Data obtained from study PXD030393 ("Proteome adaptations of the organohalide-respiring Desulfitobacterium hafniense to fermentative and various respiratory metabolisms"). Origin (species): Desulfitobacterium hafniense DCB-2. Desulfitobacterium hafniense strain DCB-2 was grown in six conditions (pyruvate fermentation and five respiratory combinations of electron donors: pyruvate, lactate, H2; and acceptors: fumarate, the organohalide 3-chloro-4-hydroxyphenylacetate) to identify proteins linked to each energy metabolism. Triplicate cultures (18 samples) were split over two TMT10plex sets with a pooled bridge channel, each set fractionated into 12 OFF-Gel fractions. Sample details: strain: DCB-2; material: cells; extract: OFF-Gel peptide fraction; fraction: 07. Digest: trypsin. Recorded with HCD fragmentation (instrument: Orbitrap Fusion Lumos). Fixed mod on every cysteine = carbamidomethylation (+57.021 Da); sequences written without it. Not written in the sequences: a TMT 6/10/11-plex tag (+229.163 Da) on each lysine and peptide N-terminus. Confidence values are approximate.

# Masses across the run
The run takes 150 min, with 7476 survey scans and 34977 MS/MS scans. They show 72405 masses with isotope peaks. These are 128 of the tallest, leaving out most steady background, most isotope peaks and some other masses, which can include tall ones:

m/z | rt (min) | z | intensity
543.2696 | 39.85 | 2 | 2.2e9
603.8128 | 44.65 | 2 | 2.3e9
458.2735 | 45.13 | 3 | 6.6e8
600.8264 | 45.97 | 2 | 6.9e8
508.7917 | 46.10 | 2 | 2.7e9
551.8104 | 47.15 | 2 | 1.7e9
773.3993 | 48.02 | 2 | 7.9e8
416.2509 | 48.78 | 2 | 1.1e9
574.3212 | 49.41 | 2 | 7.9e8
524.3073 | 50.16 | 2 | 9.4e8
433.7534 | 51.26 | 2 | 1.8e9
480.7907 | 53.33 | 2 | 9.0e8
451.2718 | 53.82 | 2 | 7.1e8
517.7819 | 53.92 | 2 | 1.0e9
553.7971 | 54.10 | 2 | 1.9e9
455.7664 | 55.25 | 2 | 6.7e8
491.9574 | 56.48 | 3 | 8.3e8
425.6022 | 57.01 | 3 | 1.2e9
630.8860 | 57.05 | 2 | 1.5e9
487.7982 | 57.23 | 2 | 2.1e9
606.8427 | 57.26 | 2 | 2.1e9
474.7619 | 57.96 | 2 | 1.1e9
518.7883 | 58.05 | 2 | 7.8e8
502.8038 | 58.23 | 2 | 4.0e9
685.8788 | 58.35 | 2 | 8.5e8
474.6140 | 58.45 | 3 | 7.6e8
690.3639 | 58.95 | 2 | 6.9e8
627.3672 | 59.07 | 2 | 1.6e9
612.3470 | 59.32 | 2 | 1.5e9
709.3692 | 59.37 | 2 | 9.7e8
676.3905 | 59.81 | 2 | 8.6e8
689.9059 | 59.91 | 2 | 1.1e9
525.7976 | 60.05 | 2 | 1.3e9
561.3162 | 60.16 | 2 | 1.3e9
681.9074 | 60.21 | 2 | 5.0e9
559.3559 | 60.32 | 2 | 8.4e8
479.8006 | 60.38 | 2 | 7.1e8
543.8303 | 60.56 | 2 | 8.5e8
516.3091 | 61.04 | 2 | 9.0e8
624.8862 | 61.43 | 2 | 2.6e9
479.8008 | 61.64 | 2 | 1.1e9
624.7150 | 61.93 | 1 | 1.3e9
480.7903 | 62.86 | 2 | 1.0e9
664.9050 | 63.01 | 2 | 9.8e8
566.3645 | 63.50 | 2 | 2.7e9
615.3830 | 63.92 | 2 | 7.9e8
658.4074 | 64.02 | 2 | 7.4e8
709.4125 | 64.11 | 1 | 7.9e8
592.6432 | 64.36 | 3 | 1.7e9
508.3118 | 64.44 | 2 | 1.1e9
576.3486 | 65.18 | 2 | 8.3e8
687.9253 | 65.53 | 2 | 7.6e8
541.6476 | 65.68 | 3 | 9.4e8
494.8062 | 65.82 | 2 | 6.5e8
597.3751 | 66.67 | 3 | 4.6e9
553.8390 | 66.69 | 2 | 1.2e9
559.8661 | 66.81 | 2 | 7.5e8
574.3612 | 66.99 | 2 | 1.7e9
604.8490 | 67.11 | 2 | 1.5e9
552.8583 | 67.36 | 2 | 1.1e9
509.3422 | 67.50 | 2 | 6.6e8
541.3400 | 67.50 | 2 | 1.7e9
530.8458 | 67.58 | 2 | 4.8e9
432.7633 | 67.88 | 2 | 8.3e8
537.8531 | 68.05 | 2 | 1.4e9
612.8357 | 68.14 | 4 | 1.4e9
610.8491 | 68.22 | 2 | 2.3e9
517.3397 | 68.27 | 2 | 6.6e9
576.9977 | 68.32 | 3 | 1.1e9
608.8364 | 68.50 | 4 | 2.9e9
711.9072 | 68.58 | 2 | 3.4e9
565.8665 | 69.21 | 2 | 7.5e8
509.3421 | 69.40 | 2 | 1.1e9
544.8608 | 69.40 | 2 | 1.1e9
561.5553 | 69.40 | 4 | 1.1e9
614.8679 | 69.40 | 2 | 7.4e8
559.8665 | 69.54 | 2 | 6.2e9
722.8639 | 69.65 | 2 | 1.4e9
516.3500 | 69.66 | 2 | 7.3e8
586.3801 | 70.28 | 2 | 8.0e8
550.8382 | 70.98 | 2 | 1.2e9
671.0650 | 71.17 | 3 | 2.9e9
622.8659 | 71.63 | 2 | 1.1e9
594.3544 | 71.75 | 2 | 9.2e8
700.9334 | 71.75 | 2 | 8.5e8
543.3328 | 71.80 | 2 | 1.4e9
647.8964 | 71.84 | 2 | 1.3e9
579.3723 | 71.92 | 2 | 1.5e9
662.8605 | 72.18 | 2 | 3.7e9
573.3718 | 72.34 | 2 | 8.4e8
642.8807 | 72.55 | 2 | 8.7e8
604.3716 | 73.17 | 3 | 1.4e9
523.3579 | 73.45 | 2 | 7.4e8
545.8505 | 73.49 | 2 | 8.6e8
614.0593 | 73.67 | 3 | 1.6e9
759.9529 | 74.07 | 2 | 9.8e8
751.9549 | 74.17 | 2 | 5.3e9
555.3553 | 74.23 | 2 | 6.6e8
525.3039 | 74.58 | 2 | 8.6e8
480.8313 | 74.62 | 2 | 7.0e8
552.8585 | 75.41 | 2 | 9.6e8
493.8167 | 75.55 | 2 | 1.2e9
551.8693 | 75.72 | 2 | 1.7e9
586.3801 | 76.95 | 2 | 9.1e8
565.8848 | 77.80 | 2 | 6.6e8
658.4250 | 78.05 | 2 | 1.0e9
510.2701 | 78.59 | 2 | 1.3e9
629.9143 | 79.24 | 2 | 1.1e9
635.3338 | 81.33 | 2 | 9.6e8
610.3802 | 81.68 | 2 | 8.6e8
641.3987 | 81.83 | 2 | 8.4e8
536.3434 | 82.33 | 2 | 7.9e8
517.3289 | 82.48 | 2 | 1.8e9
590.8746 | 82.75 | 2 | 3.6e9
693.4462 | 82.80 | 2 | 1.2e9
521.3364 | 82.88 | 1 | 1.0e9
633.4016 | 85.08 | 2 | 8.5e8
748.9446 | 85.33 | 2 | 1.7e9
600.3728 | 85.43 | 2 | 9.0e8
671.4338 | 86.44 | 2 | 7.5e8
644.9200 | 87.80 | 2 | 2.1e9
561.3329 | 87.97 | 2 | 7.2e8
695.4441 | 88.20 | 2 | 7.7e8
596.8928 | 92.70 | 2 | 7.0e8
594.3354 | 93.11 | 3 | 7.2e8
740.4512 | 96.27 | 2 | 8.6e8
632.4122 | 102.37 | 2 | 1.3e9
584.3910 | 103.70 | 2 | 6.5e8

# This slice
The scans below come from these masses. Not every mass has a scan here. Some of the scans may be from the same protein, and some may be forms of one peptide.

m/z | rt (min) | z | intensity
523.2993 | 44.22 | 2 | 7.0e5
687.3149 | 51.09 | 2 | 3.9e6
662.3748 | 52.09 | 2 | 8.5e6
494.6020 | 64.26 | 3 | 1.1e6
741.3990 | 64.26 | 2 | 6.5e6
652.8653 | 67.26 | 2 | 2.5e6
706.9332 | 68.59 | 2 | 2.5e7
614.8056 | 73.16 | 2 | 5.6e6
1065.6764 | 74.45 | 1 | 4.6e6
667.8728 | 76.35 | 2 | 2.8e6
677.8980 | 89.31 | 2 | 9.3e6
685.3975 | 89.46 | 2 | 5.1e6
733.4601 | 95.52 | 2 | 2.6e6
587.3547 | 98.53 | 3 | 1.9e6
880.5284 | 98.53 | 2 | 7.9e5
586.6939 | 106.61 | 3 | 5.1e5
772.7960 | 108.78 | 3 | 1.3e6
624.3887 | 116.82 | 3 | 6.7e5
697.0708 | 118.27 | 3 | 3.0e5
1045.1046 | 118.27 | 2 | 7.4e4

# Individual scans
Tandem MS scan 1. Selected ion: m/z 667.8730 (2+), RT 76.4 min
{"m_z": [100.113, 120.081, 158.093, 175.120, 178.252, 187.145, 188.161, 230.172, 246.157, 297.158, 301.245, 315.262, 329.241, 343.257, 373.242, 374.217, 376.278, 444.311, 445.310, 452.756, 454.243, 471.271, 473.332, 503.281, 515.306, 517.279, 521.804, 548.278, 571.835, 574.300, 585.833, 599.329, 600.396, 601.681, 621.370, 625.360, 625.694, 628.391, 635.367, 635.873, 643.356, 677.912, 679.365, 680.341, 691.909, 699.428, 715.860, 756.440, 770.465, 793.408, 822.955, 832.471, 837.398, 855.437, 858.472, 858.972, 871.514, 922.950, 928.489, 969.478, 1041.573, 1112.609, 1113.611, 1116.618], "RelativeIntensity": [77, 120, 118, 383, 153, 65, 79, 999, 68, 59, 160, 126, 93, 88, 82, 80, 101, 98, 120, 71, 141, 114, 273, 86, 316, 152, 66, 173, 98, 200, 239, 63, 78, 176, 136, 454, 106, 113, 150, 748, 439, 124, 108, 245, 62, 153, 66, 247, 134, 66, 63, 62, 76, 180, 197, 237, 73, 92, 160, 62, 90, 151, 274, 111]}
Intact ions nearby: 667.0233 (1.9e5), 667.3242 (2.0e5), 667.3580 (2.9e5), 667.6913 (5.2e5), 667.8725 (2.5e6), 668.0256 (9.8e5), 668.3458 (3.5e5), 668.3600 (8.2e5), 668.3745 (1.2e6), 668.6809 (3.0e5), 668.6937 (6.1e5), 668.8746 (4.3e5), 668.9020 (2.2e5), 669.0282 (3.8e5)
Peptide call: IGDIAATAM[Oxidation]AR, 90%
Source protein: Ketose-bisphosphate aldolase (Dhaf_2625, B8FVE2)
Annotated peaks:
- 230.172: tag ion
- 635.873: p-CH4SO^2
- 643.356: y7-CH4SO
- 175.120: y1
- 515.306: b3
- 756.440: y8-CH4SO
- 928.489: y10-CH4SO
- 699.428: b5
- 770.465: b6
- 315.262: a1
- 158.093: y1-NH3
- 628.391: b4
- 343.257: b1
- 600.396: a4
- 871.514: b7
- 246.157: y2

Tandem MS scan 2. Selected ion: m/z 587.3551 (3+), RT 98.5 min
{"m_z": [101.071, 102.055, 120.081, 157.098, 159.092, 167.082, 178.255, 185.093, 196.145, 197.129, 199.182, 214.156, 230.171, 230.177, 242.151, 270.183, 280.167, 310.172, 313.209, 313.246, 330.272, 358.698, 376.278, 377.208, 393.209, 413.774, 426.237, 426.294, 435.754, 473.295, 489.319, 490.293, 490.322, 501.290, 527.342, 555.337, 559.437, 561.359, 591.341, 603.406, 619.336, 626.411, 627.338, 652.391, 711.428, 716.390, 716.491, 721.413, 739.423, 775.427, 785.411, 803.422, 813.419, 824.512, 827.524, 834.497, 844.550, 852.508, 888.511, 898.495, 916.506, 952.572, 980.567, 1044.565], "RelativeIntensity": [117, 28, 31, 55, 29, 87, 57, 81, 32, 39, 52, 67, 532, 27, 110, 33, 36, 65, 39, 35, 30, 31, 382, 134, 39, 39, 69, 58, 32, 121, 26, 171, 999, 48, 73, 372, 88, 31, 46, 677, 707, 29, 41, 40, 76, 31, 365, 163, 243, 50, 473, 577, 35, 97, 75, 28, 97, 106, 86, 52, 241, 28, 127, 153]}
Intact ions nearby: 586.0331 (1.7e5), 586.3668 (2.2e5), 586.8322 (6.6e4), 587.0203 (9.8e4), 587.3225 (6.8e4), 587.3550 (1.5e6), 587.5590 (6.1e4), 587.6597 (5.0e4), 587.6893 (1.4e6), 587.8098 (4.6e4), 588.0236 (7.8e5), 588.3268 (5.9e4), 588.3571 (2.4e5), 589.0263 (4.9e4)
Peptide call: M[Oxidation]LEPSIQLLNK, 99%
Source protein: Ketose-bisphosphate aldolase (Dhaf_2625, B8FVE2)
Annotated peaks:
- 490.322: y2
- 619.336: b3
- 603.406: y3
- 803.422: b5
- 230.171: tag ion
- 785.411: b5-H2O
- 376.278: y1
- 555.337: b3-CH4SO
- 716.491: y4
- 739.423: b5-CH4SO
- 916.506: b6
- 490.293: b2
- 1044.565: b7
- 377.208: b1
- 980.567: b7-CH4SO
- 473.295: y2-NH3
- 101.071: imm Q
- 242.151: int(IQ)
- 852.508: b6-CH4SO
- 844.550: y5
- 167.082: int(PS-H2O)
- 888.511: a6
- 185.093: int(PS)
- 827.524: y5-NH3
- 426.237: int(PSIQ)
- 214.156: int(IQ-CO)
- 426.294: b2-CH4SO
- 157.098: int(PS-CO)
- 898.495: b6-H2O
- 775.427: a5
- 591.341: a3
- 652.391: b4-CH4SO
- 716.390: b4
- 102.055: imm E

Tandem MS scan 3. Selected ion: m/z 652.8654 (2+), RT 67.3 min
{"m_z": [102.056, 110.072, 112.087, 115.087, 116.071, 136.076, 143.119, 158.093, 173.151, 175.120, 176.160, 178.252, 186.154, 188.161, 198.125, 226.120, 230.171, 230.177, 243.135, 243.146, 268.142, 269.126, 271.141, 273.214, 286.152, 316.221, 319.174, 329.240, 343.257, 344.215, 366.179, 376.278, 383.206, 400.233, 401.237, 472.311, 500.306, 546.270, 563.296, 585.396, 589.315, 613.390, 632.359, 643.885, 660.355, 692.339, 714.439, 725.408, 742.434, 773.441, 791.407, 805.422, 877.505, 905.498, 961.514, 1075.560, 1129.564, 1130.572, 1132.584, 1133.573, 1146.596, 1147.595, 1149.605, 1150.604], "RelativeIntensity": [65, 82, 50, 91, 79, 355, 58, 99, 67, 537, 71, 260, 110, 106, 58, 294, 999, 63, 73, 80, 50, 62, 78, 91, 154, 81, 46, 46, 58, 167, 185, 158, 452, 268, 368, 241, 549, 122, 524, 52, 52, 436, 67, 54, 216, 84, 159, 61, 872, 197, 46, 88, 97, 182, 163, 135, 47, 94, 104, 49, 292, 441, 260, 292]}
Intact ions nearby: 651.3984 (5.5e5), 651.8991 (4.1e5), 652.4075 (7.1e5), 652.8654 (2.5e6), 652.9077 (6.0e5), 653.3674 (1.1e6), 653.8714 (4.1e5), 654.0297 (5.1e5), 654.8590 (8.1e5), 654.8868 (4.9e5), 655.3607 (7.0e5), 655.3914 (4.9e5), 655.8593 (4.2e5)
Peptide call: NGVLEYPQR, 99%
Source protein: CRISPR-associated protein Cas5 (Dhaf_2183, B8FSK6)
Annotated peaks:
- 230.171: tag ion
- 742.434: b5
- 500.306: b3
- 175.120: y1
- 563.296: y4
- 383.206: y3-NH3
- 613.390: b4
- 401.237: b2
- 136.076: imm Y
- 226.120: int(PQ)
- 400.233: y3
- 472.311: a3
- 905.498: b6
- 344.215: b1
- 961.514: y8
- 714.439: a5
- 286.152: y2-NH3
- 546.270: y4-NH3
- 158.093: y1-NH3
- 877.505: a6
- 805.422: y6
- 692.339: y5
- 316.221: a1
- 243.135: int(LE)
- 102.056: imm E
- 725.408: b5-NH3
- 198.125: int(PQ-CO)
- 585.396: a4
- 112.087: imm R-NH3

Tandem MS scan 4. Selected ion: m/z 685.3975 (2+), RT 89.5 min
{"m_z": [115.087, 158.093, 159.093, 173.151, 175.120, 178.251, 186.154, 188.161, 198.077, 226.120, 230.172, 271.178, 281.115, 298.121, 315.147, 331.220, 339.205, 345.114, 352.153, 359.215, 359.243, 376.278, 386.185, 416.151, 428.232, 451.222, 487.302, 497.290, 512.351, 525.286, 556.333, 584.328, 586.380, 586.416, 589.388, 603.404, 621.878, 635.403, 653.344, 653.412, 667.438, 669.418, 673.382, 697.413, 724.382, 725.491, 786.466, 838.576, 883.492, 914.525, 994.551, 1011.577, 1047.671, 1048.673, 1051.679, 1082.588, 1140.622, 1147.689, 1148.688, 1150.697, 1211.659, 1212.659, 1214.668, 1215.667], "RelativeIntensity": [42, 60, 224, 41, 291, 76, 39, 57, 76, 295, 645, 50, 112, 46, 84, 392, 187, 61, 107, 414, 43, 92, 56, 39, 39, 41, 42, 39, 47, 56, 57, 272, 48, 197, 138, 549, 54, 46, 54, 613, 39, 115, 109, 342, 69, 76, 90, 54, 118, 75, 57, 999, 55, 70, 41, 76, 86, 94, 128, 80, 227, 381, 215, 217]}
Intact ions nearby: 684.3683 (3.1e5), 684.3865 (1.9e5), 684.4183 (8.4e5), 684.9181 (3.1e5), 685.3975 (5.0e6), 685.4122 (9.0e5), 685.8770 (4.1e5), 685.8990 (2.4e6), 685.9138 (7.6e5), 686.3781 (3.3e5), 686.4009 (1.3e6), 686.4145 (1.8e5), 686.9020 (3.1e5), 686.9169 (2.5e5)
Peptide call: EPQIWQAIR, 99%
Source protein: Phosphoenolpyruvate carboxykinase (ATP) (pckA, B8FZX0)
Annotated peaks:
- 1011.577: y8
- 230.172: tag ion
- 359.215: b1
- 331.220: a1
- 697.413: b4
- 175.120: y1
- 584.328: b3
- 159.093: imm W
- 339.205: int(PQI)
- 883.492: b5
- 669.418: a4
- 673.382: y5
- 786.466: y6
- 1082.588: b7
- 914.525: y7
- 724.382: int(PQIWQA)
- 158.093: y1-NH3
- 994.551: y8-NH3
- 556.333: a3
- 386.185: int(WQA)
- 525.286: int(PQIW)
- 653.344: int(PQIWQ)
- 271.178: y2-NH3
- 359.243: y3
- 487.302: y4
- 428.232: int(QIW)

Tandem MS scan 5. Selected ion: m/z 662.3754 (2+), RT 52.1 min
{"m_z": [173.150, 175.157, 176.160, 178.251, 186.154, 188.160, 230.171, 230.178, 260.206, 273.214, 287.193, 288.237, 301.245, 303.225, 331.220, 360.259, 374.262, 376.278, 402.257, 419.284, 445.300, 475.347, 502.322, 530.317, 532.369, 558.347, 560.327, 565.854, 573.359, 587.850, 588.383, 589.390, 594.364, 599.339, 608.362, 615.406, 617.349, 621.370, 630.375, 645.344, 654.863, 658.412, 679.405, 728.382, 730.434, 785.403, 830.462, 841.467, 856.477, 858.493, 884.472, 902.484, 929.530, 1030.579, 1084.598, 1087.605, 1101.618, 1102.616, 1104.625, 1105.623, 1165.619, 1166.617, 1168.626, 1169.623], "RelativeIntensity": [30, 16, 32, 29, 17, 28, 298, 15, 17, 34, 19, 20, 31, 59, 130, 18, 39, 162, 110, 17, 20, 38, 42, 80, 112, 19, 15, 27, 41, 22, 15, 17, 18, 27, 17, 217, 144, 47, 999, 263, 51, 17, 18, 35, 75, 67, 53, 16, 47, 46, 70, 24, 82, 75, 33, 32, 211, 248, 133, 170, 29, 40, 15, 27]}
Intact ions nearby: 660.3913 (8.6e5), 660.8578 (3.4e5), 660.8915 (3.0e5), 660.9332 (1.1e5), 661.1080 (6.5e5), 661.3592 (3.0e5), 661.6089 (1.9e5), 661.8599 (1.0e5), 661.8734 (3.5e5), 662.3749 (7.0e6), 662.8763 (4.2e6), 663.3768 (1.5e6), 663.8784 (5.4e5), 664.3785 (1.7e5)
Peptide call: TAQDM[Oxidation]GVK, 99%
Source protein: ABC transporter related (Dhaf_4465, B8FVR6)
Annotated peaks:
- 630.375: p-CH4SO^2
- 230.171: tag ion
- 645.344: b4
- 615.406: y4-CH4SO
- 376.278: y1
- 617.349: a4
- 331.220: b1
- 532.369: y3
- 402.257: b2
- 929.530: y7-CH4SO
- 530.317: b3
- 730.434: y5-CH4SO
- 884.472: b7-CH4SO
- 785.403: b6-CH4SO
- 303.225: a1
- 858.493: y6-CH4SO
- 502.322: a3
- 374.262: a2
- 475.347: y2
- 728.382: b5-CH4SO
- 679.405: y4

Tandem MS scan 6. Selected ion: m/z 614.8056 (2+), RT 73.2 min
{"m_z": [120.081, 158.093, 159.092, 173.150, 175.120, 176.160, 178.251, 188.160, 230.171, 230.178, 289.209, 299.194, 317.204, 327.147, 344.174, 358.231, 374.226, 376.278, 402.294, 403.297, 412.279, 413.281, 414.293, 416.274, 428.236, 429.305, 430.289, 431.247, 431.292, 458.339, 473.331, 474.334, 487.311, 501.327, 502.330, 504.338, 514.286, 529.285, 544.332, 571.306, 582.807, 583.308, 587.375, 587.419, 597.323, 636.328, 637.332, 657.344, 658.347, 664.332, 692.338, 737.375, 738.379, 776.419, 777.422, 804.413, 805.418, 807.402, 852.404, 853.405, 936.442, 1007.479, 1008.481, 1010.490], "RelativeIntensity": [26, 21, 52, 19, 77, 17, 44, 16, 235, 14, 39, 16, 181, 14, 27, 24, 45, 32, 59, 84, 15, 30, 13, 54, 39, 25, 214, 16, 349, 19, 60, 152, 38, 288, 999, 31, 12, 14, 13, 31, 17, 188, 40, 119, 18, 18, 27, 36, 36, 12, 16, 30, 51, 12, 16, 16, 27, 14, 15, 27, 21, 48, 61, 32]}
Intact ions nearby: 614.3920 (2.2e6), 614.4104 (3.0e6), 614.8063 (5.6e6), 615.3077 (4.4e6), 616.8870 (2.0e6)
Peptide call: M[Oxidation]DTQFWR, 90%
Source protein: ABC transporter related (Dhaf_4465, B8FVR6)
Annotated peaks:
- 230.171: tag ion
- 175.120: y1
- 159.092: imm W
- 428.236: b2-CH4SO
- 657.344: b4-CH4SO
- 737.375: y5
- 344.174: y2-NH3
- 120.081: imm F
- 158.093: y1-NH3
- 636.328: y4
- 582.807: p-CH4SO^2
- 804.413: b5-CH4SO
- 852.404: y6
- 529.285: b3-CH4SO

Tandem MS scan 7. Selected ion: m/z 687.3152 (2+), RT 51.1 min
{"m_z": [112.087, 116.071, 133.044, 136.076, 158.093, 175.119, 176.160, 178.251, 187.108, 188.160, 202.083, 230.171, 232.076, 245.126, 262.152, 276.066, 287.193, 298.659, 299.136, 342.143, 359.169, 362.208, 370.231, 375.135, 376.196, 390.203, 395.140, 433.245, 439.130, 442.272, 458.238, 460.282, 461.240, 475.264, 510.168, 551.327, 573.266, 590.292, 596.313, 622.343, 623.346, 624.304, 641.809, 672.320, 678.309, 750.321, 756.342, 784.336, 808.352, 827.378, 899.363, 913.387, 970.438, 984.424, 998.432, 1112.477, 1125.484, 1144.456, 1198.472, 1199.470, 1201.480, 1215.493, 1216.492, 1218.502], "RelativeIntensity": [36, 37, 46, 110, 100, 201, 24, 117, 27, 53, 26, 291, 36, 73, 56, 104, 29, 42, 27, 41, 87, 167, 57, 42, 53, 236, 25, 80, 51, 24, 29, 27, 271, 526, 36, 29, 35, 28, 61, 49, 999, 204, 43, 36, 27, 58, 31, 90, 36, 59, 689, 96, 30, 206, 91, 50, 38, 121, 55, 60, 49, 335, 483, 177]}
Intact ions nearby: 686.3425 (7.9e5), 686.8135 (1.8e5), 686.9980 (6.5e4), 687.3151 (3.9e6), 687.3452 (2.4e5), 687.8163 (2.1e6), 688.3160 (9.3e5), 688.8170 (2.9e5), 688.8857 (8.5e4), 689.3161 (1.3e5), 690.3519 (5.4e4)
Peptide call: CAYCDVNSR, 99%
Source protein: ABC transporter related (Dhaf_4465, B8FVR6)
Annotated peaks:
- 899.363: b5
- 475.264: y4
- 230.171: tag ion
- 461.240: b2
- 390.203: b1
- 984.424: y8
- 624.304: b3
- 175.119: y1
- 362.208: a1
- 136.076: imm Y
- 276.066: int(CD)
- 158.093: y1-NH3
- 913.387: y7
- 998.432: b6
- 784.336: b4
- 359.169: y3-NH3
- 433.245: a2
- 245.126: y2-NH3
- 596.313: a3
- 750.321: y6
- 262.152: y2
- 376.196: y3
- 439.130: int(YCD)
- 1112.477: b7
- 133.044: imm C(cam)
- 375.135: int(CDV)
- 112.087: imm R-NH3
- 510.168: int(AYCD)
- 573.266: y5-NH3
- 756.342: a4
- 970.438: a6
- 458.238: y4-NH3
- 590.292: y5
- 678.309: p-H2O^2
- 202.083: int(NS)
- 395.140: int(AYC)

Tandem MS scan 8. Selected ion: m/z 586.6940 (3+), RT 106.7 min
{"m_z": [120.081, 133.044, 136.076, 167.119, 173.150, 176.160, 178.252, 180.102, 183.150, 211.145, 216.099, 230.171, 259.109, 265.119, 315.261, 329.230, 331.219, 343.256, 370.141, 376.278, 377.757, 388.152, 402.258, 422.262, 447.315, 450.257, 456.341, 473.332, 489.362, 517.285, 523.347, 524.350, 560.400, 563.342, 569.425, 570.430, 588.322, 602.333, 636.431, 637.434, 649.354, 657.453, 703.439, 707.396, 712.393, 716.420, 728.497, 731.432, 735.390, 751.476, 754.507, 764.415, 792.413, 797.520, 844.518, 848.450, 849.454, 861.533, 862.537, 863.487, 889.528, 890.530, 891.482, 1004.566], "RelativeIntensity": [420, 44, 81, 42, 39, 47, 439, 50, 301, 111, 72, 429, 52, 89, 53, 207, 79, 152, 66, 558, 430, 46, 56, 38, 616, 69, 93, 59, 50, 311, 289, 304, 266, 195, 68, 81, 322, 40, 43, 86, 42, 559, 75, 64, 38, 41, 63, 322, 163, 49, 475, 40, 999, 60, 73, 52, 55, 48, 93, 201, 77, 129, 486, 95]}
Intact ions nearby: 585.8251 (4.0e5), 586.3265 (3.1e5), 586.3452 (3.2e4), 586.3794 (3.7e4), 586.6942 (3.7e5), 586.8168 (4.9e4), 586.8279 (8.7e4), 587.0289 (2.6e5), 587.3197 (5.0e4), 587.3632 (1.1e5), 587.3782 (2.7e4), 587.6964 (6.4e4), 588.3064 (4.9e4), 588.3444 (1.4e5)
Peptide call: TADAFGVLPPIAK, 99%
Source protein: Phosphoenolpyruvate carboxykinase (ATP) (pckA, B8FZX0)
Annotated peaks:
- 792.413: b6
- 447.315: y2
- 657.453: y4
- 376.278: y1
- 891.482: b7
- 754.507: y5
- 377.757: y5^2
- 230.171: tag ion
- 120.081: imm F
- 588.322: b4
- 517.285: b3
- 183.150: int(LP-CO)
- 560.400: y3
- 329.230: y4^2
- 863.487: a7
- 735.390: b5
- 211.145: int(LP)
- 1004.566: b8
- 331.219: b1
- 707.396: a5
- 402.258: b2
- 764.415: a6

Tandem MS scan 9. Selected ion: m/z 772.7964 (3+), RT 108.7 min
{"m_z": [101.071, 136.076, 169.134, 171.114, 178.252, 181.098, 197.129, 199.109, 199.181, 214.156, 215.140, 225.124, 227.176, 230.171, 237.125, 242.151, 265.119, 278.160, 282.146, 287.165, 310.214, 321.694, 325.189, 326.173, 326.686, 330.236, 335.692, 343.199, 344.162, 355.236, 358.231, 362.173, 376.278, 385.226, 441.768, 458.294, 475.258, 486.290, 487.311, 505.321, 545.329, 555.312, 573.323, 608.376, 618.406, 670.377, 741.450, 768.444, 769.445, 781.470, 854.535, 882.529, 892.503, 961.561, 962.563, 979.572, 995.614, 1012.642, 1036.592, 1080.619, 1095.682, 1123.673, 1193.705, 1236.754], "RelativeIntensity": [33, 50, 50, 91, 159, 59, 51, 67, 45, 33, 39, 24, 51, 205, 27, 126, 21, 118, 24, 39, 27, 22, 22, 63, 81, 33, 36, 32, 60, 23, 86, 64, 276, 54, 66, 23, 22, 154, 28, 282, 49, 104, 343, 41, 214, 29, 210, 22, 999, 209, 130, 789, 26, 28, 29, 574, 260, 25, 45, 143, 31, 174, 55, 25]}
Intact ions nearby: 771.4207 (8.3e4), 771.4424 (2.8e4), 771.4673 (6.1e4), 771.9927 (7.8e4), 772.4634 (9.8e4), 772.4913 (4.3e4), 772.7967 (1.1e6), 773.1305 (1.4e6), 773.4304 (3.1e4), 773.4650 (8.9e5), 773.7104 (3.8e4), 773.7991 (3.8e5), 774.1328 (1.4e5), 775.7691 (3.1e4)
Peptide call: QQSPVILQITPTYLEK, 99%
Source protein: Ketose-bisphosphate aldolase (Dhaf_2625, B8FVE2)
Annotated peaks:
- 769.445: b5
- 882.529: b6
- 979.572: y6
- 573.323: b3
- 505.321: y2
- 376.278: y1
- 995.614: b7
- 618.406: y3
- 741.450: a5
- 781.470: y4
- 230.171: tag ion
- 1123.673: b8
- 486.290: b2
- 1080.619: y7
- 854.535: a6
- 242.151: int(LQ)
- 555.312: b3-H2O
- 171.114: int(TP-CO)
- 358.231: b1
- 199.109: int(TP)
- 362.173: int(PTY)
- 344.162: int(PTY-H2O)
- 181.098: int(TP-H2O)
- 1193.705: y8
- 197.129: int(PV)
- 227.176: int(IL)
- 136.076: imm Y
- 169.134: int(PV-CO)
- 545.329: a3
- 199.181: int(IL-CO)
- 215.140: int(IT)
- 101.071: imm Q
- 330.236: a1
- 214.156: int(LQ-CO)
- 343.199: int(QIT)
- 1095.682: a8
- 670.377: b4
- 962.563: y6-H2O M+1
- 487.311: y2-H2O
- 961.561: y6-H2O
- 237.125: int(TY-CO)
- 310.214: int(PVI)
- 1236.754: b9
- 355.236: int(ILQ)
- 458.294: a2
- 475.258: int(PTYL)
- 325.189: int(QIT-H2O)
- 265.119: int(TY)

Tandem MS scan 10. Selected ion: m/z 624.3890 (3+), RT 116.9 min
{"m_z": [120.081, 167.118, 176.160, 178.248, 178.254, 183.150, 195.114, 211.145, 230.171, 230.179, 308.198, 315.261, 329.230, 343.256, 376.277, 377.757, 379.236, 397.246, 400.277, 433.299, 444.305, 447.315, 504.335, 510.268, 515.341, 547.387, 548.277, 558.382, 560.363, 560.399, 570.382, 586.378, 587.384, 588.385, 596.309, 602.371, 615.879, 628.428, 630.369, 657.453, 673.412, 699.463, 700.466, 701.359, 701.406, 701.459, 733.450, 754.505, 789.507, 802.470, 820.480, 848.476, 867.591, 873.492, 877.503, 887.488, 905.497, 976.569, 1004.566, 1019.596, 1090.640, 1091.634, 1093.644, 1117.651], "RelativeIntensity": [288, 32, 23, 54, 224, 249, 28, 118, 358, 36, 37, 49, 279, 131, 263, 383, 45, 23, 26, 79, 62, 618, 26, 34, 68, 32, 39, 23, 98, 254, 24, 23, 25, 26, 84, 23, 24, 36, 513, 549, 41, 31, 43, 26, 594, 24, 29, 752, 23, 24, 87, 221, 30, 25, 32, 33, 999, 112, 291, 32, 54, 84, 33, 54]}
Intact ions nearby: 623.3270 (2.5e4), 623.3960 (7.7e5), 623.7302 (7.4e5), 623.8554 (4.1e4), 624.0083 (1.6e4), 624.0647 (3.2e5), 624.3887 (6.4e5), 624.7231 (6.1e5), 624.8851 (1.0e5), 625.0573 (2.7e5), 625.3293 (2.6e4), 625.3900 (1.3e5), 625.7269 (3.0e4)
Relative to scan 8, the neutral mass is about 113.09 Da heavier. The peaks in common include that scan's y1, y2, y3, y4, y4^2, y5 and y5^2. Shifted by that mass: scan 8's b1 to 444.305 (b2 here), b2 to 515.341 (b3 here), b3 to 630.369 (b4 here), b4 to 701.406 (b5 here), b5 to 848.476 (b6 here).
Peptide call: LTADAFGVLPPIAK, 99%
Source protein: Phosphoenolpyruvate carboxykinase (ATP) (pckA, B8FZX0)
Annotated peaks:
- 905.497: b7
- 754.505: y5
- 447.315: y2
- 701.406: b5
- 657.453: y4
- 630.369: b4
- 377.757: y5^2
- 230.171: tag ion
- 1004.566: b8
- 120.081: imm F
- 329.230: y4^2
- 376.277: y1
- 560.399: y3
- 183.150: int(LP-CO)
- 848.476: b6
- 343.256: b1
- 211.145: int(LP)
- 976.569: a8
- 820.480: a6
- 515.341: b3
- 444.305: b2
- 1117.651: b9
- 315.261: a1
- 379.236: int(PPIA)
- 673.412: a5
- 308.198: int(LPP)
- 887.488: b7-H2O
- 877.503: a7
- 167.118: int(PP-CO)
- 867.591: y6
- 195.114: int(PP)
- 602.371: a4

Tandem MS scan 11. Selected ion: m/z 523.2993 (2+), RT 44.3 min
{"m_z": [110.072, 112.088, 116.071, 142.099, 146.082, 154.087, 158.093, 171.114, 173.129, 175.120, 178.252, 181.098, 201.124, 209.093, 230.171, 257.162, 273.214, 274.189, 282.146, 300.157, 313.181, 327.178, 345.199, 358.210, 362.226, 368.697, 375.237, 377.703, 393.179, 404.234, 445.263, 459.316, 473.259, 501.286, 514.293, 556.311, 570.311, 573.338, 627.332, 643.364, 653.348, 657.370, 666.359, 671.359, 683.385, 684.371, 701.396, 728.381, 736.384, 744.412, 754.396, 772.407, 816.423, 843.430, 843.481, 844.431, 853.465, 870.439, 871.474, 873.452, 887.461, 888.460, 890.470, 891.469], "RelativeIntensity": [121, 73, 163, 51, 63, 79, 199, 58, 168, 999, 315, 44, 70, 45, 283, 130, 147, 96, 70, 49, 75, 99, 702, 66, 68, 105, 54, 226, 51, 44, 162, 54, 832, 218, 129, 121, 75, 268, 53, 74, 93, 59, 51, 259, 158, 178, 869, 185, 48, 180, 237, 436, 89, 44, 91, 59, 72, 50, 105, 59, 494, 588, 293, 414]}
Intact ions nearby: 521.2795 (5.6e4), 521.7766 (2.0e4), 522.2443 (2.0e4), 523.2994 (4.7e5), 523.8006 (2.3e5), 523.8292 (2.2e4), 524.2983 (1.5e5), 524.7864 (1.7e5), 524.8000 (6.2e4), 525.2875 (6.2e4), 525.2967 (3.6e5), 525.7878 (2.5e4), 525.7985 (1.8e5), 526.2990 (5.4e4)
Peptide call: DQPTTVR, 99%
Source protein: Transcriptional regulator, MarR family (Dhaf_1651, B8FPH2)
Annotated peaks:
- 175.120: y1
- 701.396: y6
- 473.259: b2
- 345.199: b1
- 772.407: b5
- 230.171: tag ion
- 573.338: y5
- 671.359: b4
- 754.396: b5-H2O
- 158.093: y1-NH3
- 744.412: a5
- 684.371: y6-NH3
- 173.129: int(TV-CO)
- 445.263: a2
- 683.385: y6-H2O
- 257.162: y2-NH3
- 514.293: p-H2O^2
- 556.311: y5-NH3
- 871.474: b6
- 274.189: y2
- 653.348: b4-H2O
- 843.481: a6
- 570.311: b3
- 643.364: a4
- 112.088: imm R-NH3
- 853.465: b6-H2O
- 282.146: int(PTT-H2O)
- 201.124: int(TV)
- 358.210: y3-NH3
- 375.237: y3
- 300.157: int(PTT)

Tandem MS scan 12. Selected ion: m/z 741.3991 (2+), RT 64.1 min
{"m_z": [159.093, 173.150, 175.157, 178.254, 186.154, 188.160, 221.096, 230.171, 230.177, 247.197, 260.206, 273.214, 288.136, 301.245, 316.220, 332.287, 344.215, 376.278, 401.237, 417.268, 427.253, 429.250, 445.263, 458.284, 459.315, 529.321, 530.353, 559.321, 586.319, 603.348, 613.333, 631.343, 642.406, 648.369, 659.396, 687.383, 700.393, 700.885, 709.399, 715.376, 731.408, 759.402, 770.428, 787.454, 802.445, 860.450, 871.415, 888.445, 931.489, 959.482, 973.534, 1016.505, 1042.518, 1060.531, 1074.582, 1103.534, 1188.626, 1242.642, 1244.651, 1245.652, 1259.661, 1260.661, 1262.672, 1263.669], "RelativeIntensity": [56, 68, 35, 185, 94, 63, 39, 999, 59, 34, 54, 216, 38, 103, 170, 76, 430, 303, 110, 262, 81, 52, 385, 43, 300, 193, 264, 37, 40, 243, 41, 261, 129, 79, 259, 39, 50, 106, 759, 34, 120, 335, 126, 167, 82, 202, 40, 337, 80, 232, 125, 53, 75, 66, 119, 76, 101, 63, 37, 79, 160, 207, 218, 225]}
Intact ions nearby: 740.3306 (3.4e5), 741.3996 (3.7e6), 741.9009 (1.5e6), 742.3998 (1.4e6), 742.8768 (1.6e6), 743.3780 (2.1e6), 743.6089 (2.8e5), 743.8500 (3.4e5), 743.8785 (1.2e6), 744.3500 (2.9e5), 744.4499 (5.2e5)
Peptide call: NTWQEAM[Oxidation]K, 99%
Source protein: Flagellar secretion chaperone FliS (Dhaf_4165, B8FTT1)
Annotated peaks:
- 230.171: tag ion
- 709.399: p-CH4SO^2
- 344.215: b1
- 445.263: b2
- 888.445: b5
- 759.402: b4
- 376.278: y1
- 459.315: y2-CH4SO
- 530.353: y3-CH4SO
- 417.268: a2
- 631.343: b3
- 659.396: y4-CH4SO
- 603.348: a3
- 959.482: b6
- 860.450: a5
- 316.220: a1
- 787.454: y5-CH4SO
- 973.534: y6-CH4SO
- 731.408: a4
- 1074.582: y7-CH4SO
- 427.253: b2-H2O
- 931.489: a6
- 1042.518: b7-CH4SO
- 159.093: imm W
- 613.333: b3-H2O
- 871.415: b5-NH3

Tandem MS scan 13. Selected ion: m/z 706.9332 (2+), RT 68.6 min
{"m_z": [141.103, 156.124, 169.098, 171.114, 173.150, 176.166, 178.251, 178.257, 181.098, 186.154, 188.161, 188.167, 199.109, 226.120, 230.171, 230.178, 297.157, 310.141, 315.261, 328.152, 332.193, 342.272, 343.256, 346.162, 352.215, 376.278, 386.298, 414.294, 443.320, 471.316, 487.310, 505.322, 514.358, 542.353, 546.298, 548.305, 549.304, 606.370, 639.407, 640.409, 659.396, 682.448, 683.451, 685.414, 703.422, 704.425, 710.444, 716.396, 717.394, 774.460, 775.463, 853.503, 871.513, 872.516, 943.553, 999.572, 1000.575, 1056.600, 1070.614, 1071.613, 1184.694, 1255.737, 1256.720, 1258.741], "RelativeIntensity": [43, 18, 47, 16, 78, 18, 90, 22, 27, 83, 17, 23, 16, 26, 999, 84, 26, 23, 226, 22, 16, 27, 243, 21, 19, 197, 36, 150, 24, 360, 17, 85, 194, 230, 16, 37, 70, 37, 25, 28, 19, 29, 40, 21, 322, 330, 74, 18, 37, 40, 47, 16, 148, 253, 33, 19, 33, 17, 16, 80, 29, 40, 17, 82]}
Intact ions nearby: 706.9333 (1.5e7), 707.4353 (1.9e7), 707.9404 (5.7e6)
Peptide call: IAGAPAPTEK, 99%
Source protein: Nitrate reductase gamma subunit (Dhaf_0248, B8G0P7)
Annotated peaks:
- 230.171: tag ion
- 471.316: b3
- 703.422: y4
- 343.256: b1
- 542.353: b4
- 315.261: a1
- 376.278: y1
- 514.358: a4
- 414.294: b2
- 871.513: y6
- 505.322: y2
- 710.444: b6
- 169.098: int(AP)
- 141.103: int(AP-CO)
- 774.460: y5
- 606.370: y3
- 386.298: a2
- 682.448: a6
- 181.098: int(PT-H2O)
- 297.157: int(AGAP)
- 226.120: int(GAP)
- 639.407: b5
- 443.320: a3
- 310.141: int(PTE-H2O)
- 328.152: int(PTE)
- 685.414: y4-H2O
- 999.572: y8
- 487.310: y2-H2O
- 171.114: int(PT-CO)
- 199.109: int(PT)
- 1070.614: y9
- 853.503: y6-H2O

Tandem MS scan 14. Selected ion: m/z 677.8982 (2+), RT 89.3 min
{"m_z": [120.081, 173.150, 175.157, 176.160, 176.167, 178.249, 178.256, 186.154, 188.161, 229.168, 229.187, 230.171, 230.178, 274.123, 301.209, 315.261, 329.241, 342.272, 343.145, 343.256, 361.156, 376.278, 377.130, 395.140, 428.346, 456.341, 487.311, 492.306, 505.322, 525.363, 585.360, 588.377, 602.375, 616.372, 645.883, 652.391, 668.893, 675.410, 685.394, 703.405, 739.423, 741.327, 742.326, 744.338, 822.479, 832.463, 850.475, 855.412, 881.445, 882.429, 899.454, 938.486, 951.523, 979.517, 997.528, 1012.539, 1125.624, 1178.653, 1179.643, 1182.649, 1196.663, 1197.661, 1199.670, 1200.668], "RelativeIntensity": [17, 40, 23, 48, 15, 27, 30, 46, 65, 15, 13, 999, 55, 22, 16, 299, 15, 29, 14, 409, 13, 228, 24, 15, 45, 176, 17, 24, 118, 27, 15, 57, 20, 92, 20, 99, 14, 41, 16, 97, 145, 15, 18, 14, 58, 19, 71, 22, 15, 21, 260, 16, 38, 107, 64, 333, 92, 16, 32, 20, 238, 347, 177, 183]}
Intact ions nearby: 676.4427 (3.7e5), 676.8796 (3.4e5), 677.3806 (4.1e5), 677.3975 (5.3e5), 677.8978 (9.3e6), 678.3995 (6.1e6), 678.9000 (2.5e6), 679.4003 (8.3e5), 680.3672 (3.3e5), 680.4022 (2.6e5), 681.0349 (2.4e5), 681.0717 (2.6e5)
Peptide call: IICSFEK, 99%
Source protein: Phosphoenolpyruvate carboxykinase (ATP) (pckA, B8FZX0)
Annotated peaks:
- 230.171: tag ion
- 343.256: b1
- 1012.539: y6
- 315.261: a1
- 899.454: y5
- 376.278: y1
- 456.341: b2
- 739.423: y4
- 505.322: y2
- 979.517: b6
- 652.391: y3
- 703.405: b4
- 616.372: b3
- 850.475: b5
- 822.479: a5
- 588.377: a3
- 428.346: a2
- 675.410: a4
- 951.523: a6
- 377.130: int(CSF-H2O)
- 274.123: int(IC)
- 882.429: y5-NH3
- 832.463: b5-H2O
- 120.081: imm F
- 487.311: y2-H2O
- 685.394: b4-H2O
- 881.445: y5-H2O
- 395.140: int(CSF)
- 668.893: p-H2O^2
- 343.145: int(ICS-H2O)
- 361.156: int(ICS)

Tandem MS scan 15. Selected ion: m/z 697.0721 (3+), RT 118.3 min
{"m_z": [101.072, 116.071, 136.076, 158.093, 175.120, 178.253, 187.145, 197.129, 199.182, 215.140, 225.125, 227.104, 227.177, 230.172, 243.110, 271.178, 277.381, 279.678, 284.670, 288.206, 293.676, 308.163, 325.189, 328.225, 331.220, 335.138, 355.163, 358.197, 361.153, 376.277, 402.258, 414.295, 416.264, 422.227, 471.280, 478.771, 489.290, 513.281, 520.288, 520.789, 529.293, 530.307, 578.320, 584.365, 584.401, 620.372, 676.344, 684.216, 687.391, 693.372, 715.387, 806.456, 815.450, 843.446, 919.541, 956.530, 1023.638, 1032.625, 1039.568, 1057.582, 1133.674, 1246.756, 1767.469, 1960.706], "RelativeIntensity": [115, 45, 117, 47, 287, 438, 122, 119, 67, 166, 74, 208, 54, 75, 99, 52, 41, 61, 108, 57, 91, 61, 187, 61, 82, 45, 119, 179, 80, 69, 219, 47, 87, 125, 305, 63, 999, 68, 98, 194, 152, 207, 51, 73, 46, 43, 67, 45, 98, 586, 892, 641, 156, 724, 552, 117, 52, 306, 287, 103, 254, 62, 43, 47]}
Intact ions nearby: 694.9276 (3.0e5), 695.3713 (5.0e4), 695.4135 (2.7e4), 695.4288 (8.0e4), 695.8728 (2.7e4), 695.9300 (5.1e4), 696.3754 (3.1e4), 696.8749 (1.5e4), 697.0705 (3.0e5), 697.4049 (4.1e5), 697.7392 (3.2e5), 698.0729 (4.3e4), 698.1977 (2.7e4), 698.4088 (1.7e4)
Peptide call: TASPEQLTLLLYNGALR, 99%
Source protein: Flagellar secretion chaperone FliS (Dhaf_4165, B8FTT1)
Annotated peaks:
- 489.290: b3
- 715.387: b5
- 843.446: b6
- 806.456: y7
- 693.372: y6
- 919.541: y8
- 1032.625: y9
- 471.280: b3-H2O
- 175.120: y1
- 1039.568: b8-H2O
- 1133.674: y10
- 402.258: b2
- 227.104: int(PE)
- 530.307: y5
- 215.140: int(LT)
- 815.450: a6
- 187.145: int(LT-CO)
- 355.163: int(PEQ)
- 197.129: int(LT-H2O)
- 136.076: imm Y
- 956.530: b7
- 101.072: imm Q
- 1057.582: b8
- 243.110: int(NGA)
- 687.391: a5
- 416.264: y4
- 331.220: b1
- 230.172: tag ion
- 513.281: y5-NH3
- 199.182: int(LL-CO)
- 676.344: y6-NH3
- 1246.756: y11
- 328.225: int(LTL)
- 288.206: y2
- 227.177: int(LL)
- 271.178: y2-NH3
- 158.093: y1-NH3
- 335.138: int(YNG)

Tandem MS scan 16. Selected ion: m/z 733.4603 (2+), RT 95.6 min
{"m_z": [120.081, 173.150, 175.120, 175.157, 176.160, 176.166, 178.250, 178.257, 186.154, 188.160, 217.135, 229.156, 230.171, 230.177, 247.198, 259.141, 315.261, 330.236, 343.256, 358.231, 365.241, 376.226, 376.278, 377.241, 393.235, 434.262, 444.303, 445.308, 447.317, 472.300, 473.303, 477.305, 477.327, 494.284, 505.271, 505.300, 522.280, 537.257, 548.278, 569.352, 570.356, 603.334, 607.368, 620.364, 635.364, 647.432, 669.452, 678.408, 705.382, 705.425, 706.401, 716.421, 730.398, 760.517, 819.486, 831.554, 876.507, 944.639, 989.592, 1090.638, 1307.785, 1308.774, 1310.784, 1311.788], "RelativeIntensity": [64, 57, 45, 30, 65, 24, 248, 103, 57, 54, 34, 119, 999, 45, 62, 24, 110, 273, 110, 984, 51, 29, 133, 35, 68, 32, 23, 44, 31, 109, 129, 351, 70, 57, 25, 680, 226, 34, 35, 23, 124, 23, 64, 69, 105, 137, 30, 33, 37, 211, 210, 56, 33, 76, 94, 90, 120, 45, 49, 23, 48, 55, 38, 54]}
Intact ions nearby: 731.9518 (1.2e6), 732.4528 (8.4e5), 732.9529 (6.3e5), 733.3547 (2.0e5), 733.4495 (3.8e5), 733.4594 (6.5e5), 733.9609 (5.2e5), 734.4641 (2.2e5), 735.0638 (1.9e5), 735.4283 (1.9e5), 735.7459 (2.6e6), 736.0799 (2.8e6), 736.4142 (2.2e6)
Peptide call: YEIAIGITK, 99%
Source protein: ABC transporter related (Dhaf_4465, B8FVR6)
Annotated peaks:
- 230.171: tag ion
- 522.280: b2
- 706.401: b4
- 647.432: y4
- 376.278: y1
- 876.507: b6
- 635.364: b3
- 819.486: b5
- 831.554: y6
- 760.517: y5
- 477.327: y2
- 393.235: b1
- 607.368: a3
- 494.284: a2
- 365.241: a1
- 989.592: b7
- 944.639: y7
- 678.408: a4
- 1090.638: b8

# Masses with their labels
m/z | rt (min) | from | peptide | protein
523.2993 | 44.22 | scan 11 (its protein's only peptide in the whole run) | DQPTTVR | Transcriptional regulator, MarR family (B8FPH2) (rests on one peptide)
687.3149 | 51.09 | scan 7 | CAYCDVNSR | ABC transporter related (B8FVR6)
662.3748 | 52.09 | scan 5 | TAQDM[Oxidation]GVK | ABC transporter related (B8FVR6)
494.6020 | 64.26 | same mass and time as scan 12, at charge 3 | NTWQEAM[Oxidation]K | Flagellar secretion chaperone FliS (B8FTT1)
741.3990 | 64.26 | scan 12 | NTWQEAM[Oxidation]K | Flagellar secretion chaperone FliS (B8FTT1)
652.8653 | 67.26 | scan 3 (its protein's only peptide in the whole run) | NGVLEYPQR | CRISPR-associated protein Cas5 (B8FSK6) (rests on one peptide)
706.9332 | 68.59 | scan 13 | IAGAPAPTEK | Nitrate reductase gamma subunit (B8G0P7)
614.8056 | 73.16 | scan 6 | M[Oxidation]DTQFWR | ABC transporter related (B8FVR6)
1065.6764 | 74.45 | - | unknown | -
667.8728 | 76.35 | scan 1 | IGDIAATAM[Oxidation]AR | Ketose-bisphosphate aldolase (B8FVE2)
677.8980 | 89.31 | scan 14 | IICSFEK | pckA
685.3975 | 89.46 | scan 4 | EPQIWQAIR | pckA
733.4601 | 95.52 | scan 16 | YEIAIGITK | ABC transporter related (B8FVR6)
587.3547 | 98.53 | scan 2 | M[Oxidation]LEPSIQLLNK | Ketose-bisphosphate aldolase (B8FVE2)
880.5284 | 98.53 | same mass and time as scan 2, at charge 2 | M[Oxidation]LEPSIQLLNK | Ketose-bisphosphate aldolase (B8FVE2)
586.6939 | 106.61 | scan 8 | TADAFGVLPPIAK | pckA
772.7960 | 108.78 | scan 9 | QQSPVILQITPTYLEK | Ketose-bisphosphate aldolase (B8FVE2)
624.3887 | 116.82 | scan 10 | LTADAFGVLPPIAK | pckA
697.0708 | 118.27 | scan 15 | TASPEQLTLLLYNGALR | Flagellar secretion chaperone FliS (B8FTT1)
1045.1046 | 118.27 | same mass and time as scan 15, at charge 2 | TASPEQLTLLLYNGALR | Flagellar secretion chaperone FliS (B8FTT1)

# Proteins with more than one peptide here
- Scans 1, 2 and 9: 3 peptides of Ketose-bisphosphate aldolase (Dhaf_2625, B8FVE2). These scans cover residues 1-11 and 40-66 of its 281 residues.
- Scans 4, 8, 10 and 14: 4 peptides of Phosphoenolpyruvate carboxykinase (ATP) (pckA, B8FZX0). These scans cover residues 162-168, 268-276 and 331-344 of its 513 residues.
- Scans 5, 6, 7 and 16: 4 peptides of ABC transporter related (Dhaf_4465, B8FVR6). These scans cover residues 476-482, 487-495, 508-515 and 613-621 of its 649 residues.
- Scans 12 and 15: 2 peptides of Flagellar secretion chaperone FliS (Dhaf_4165, B8FTT1). These scans cover residues 17-33 and 113-120 of its 130 residues.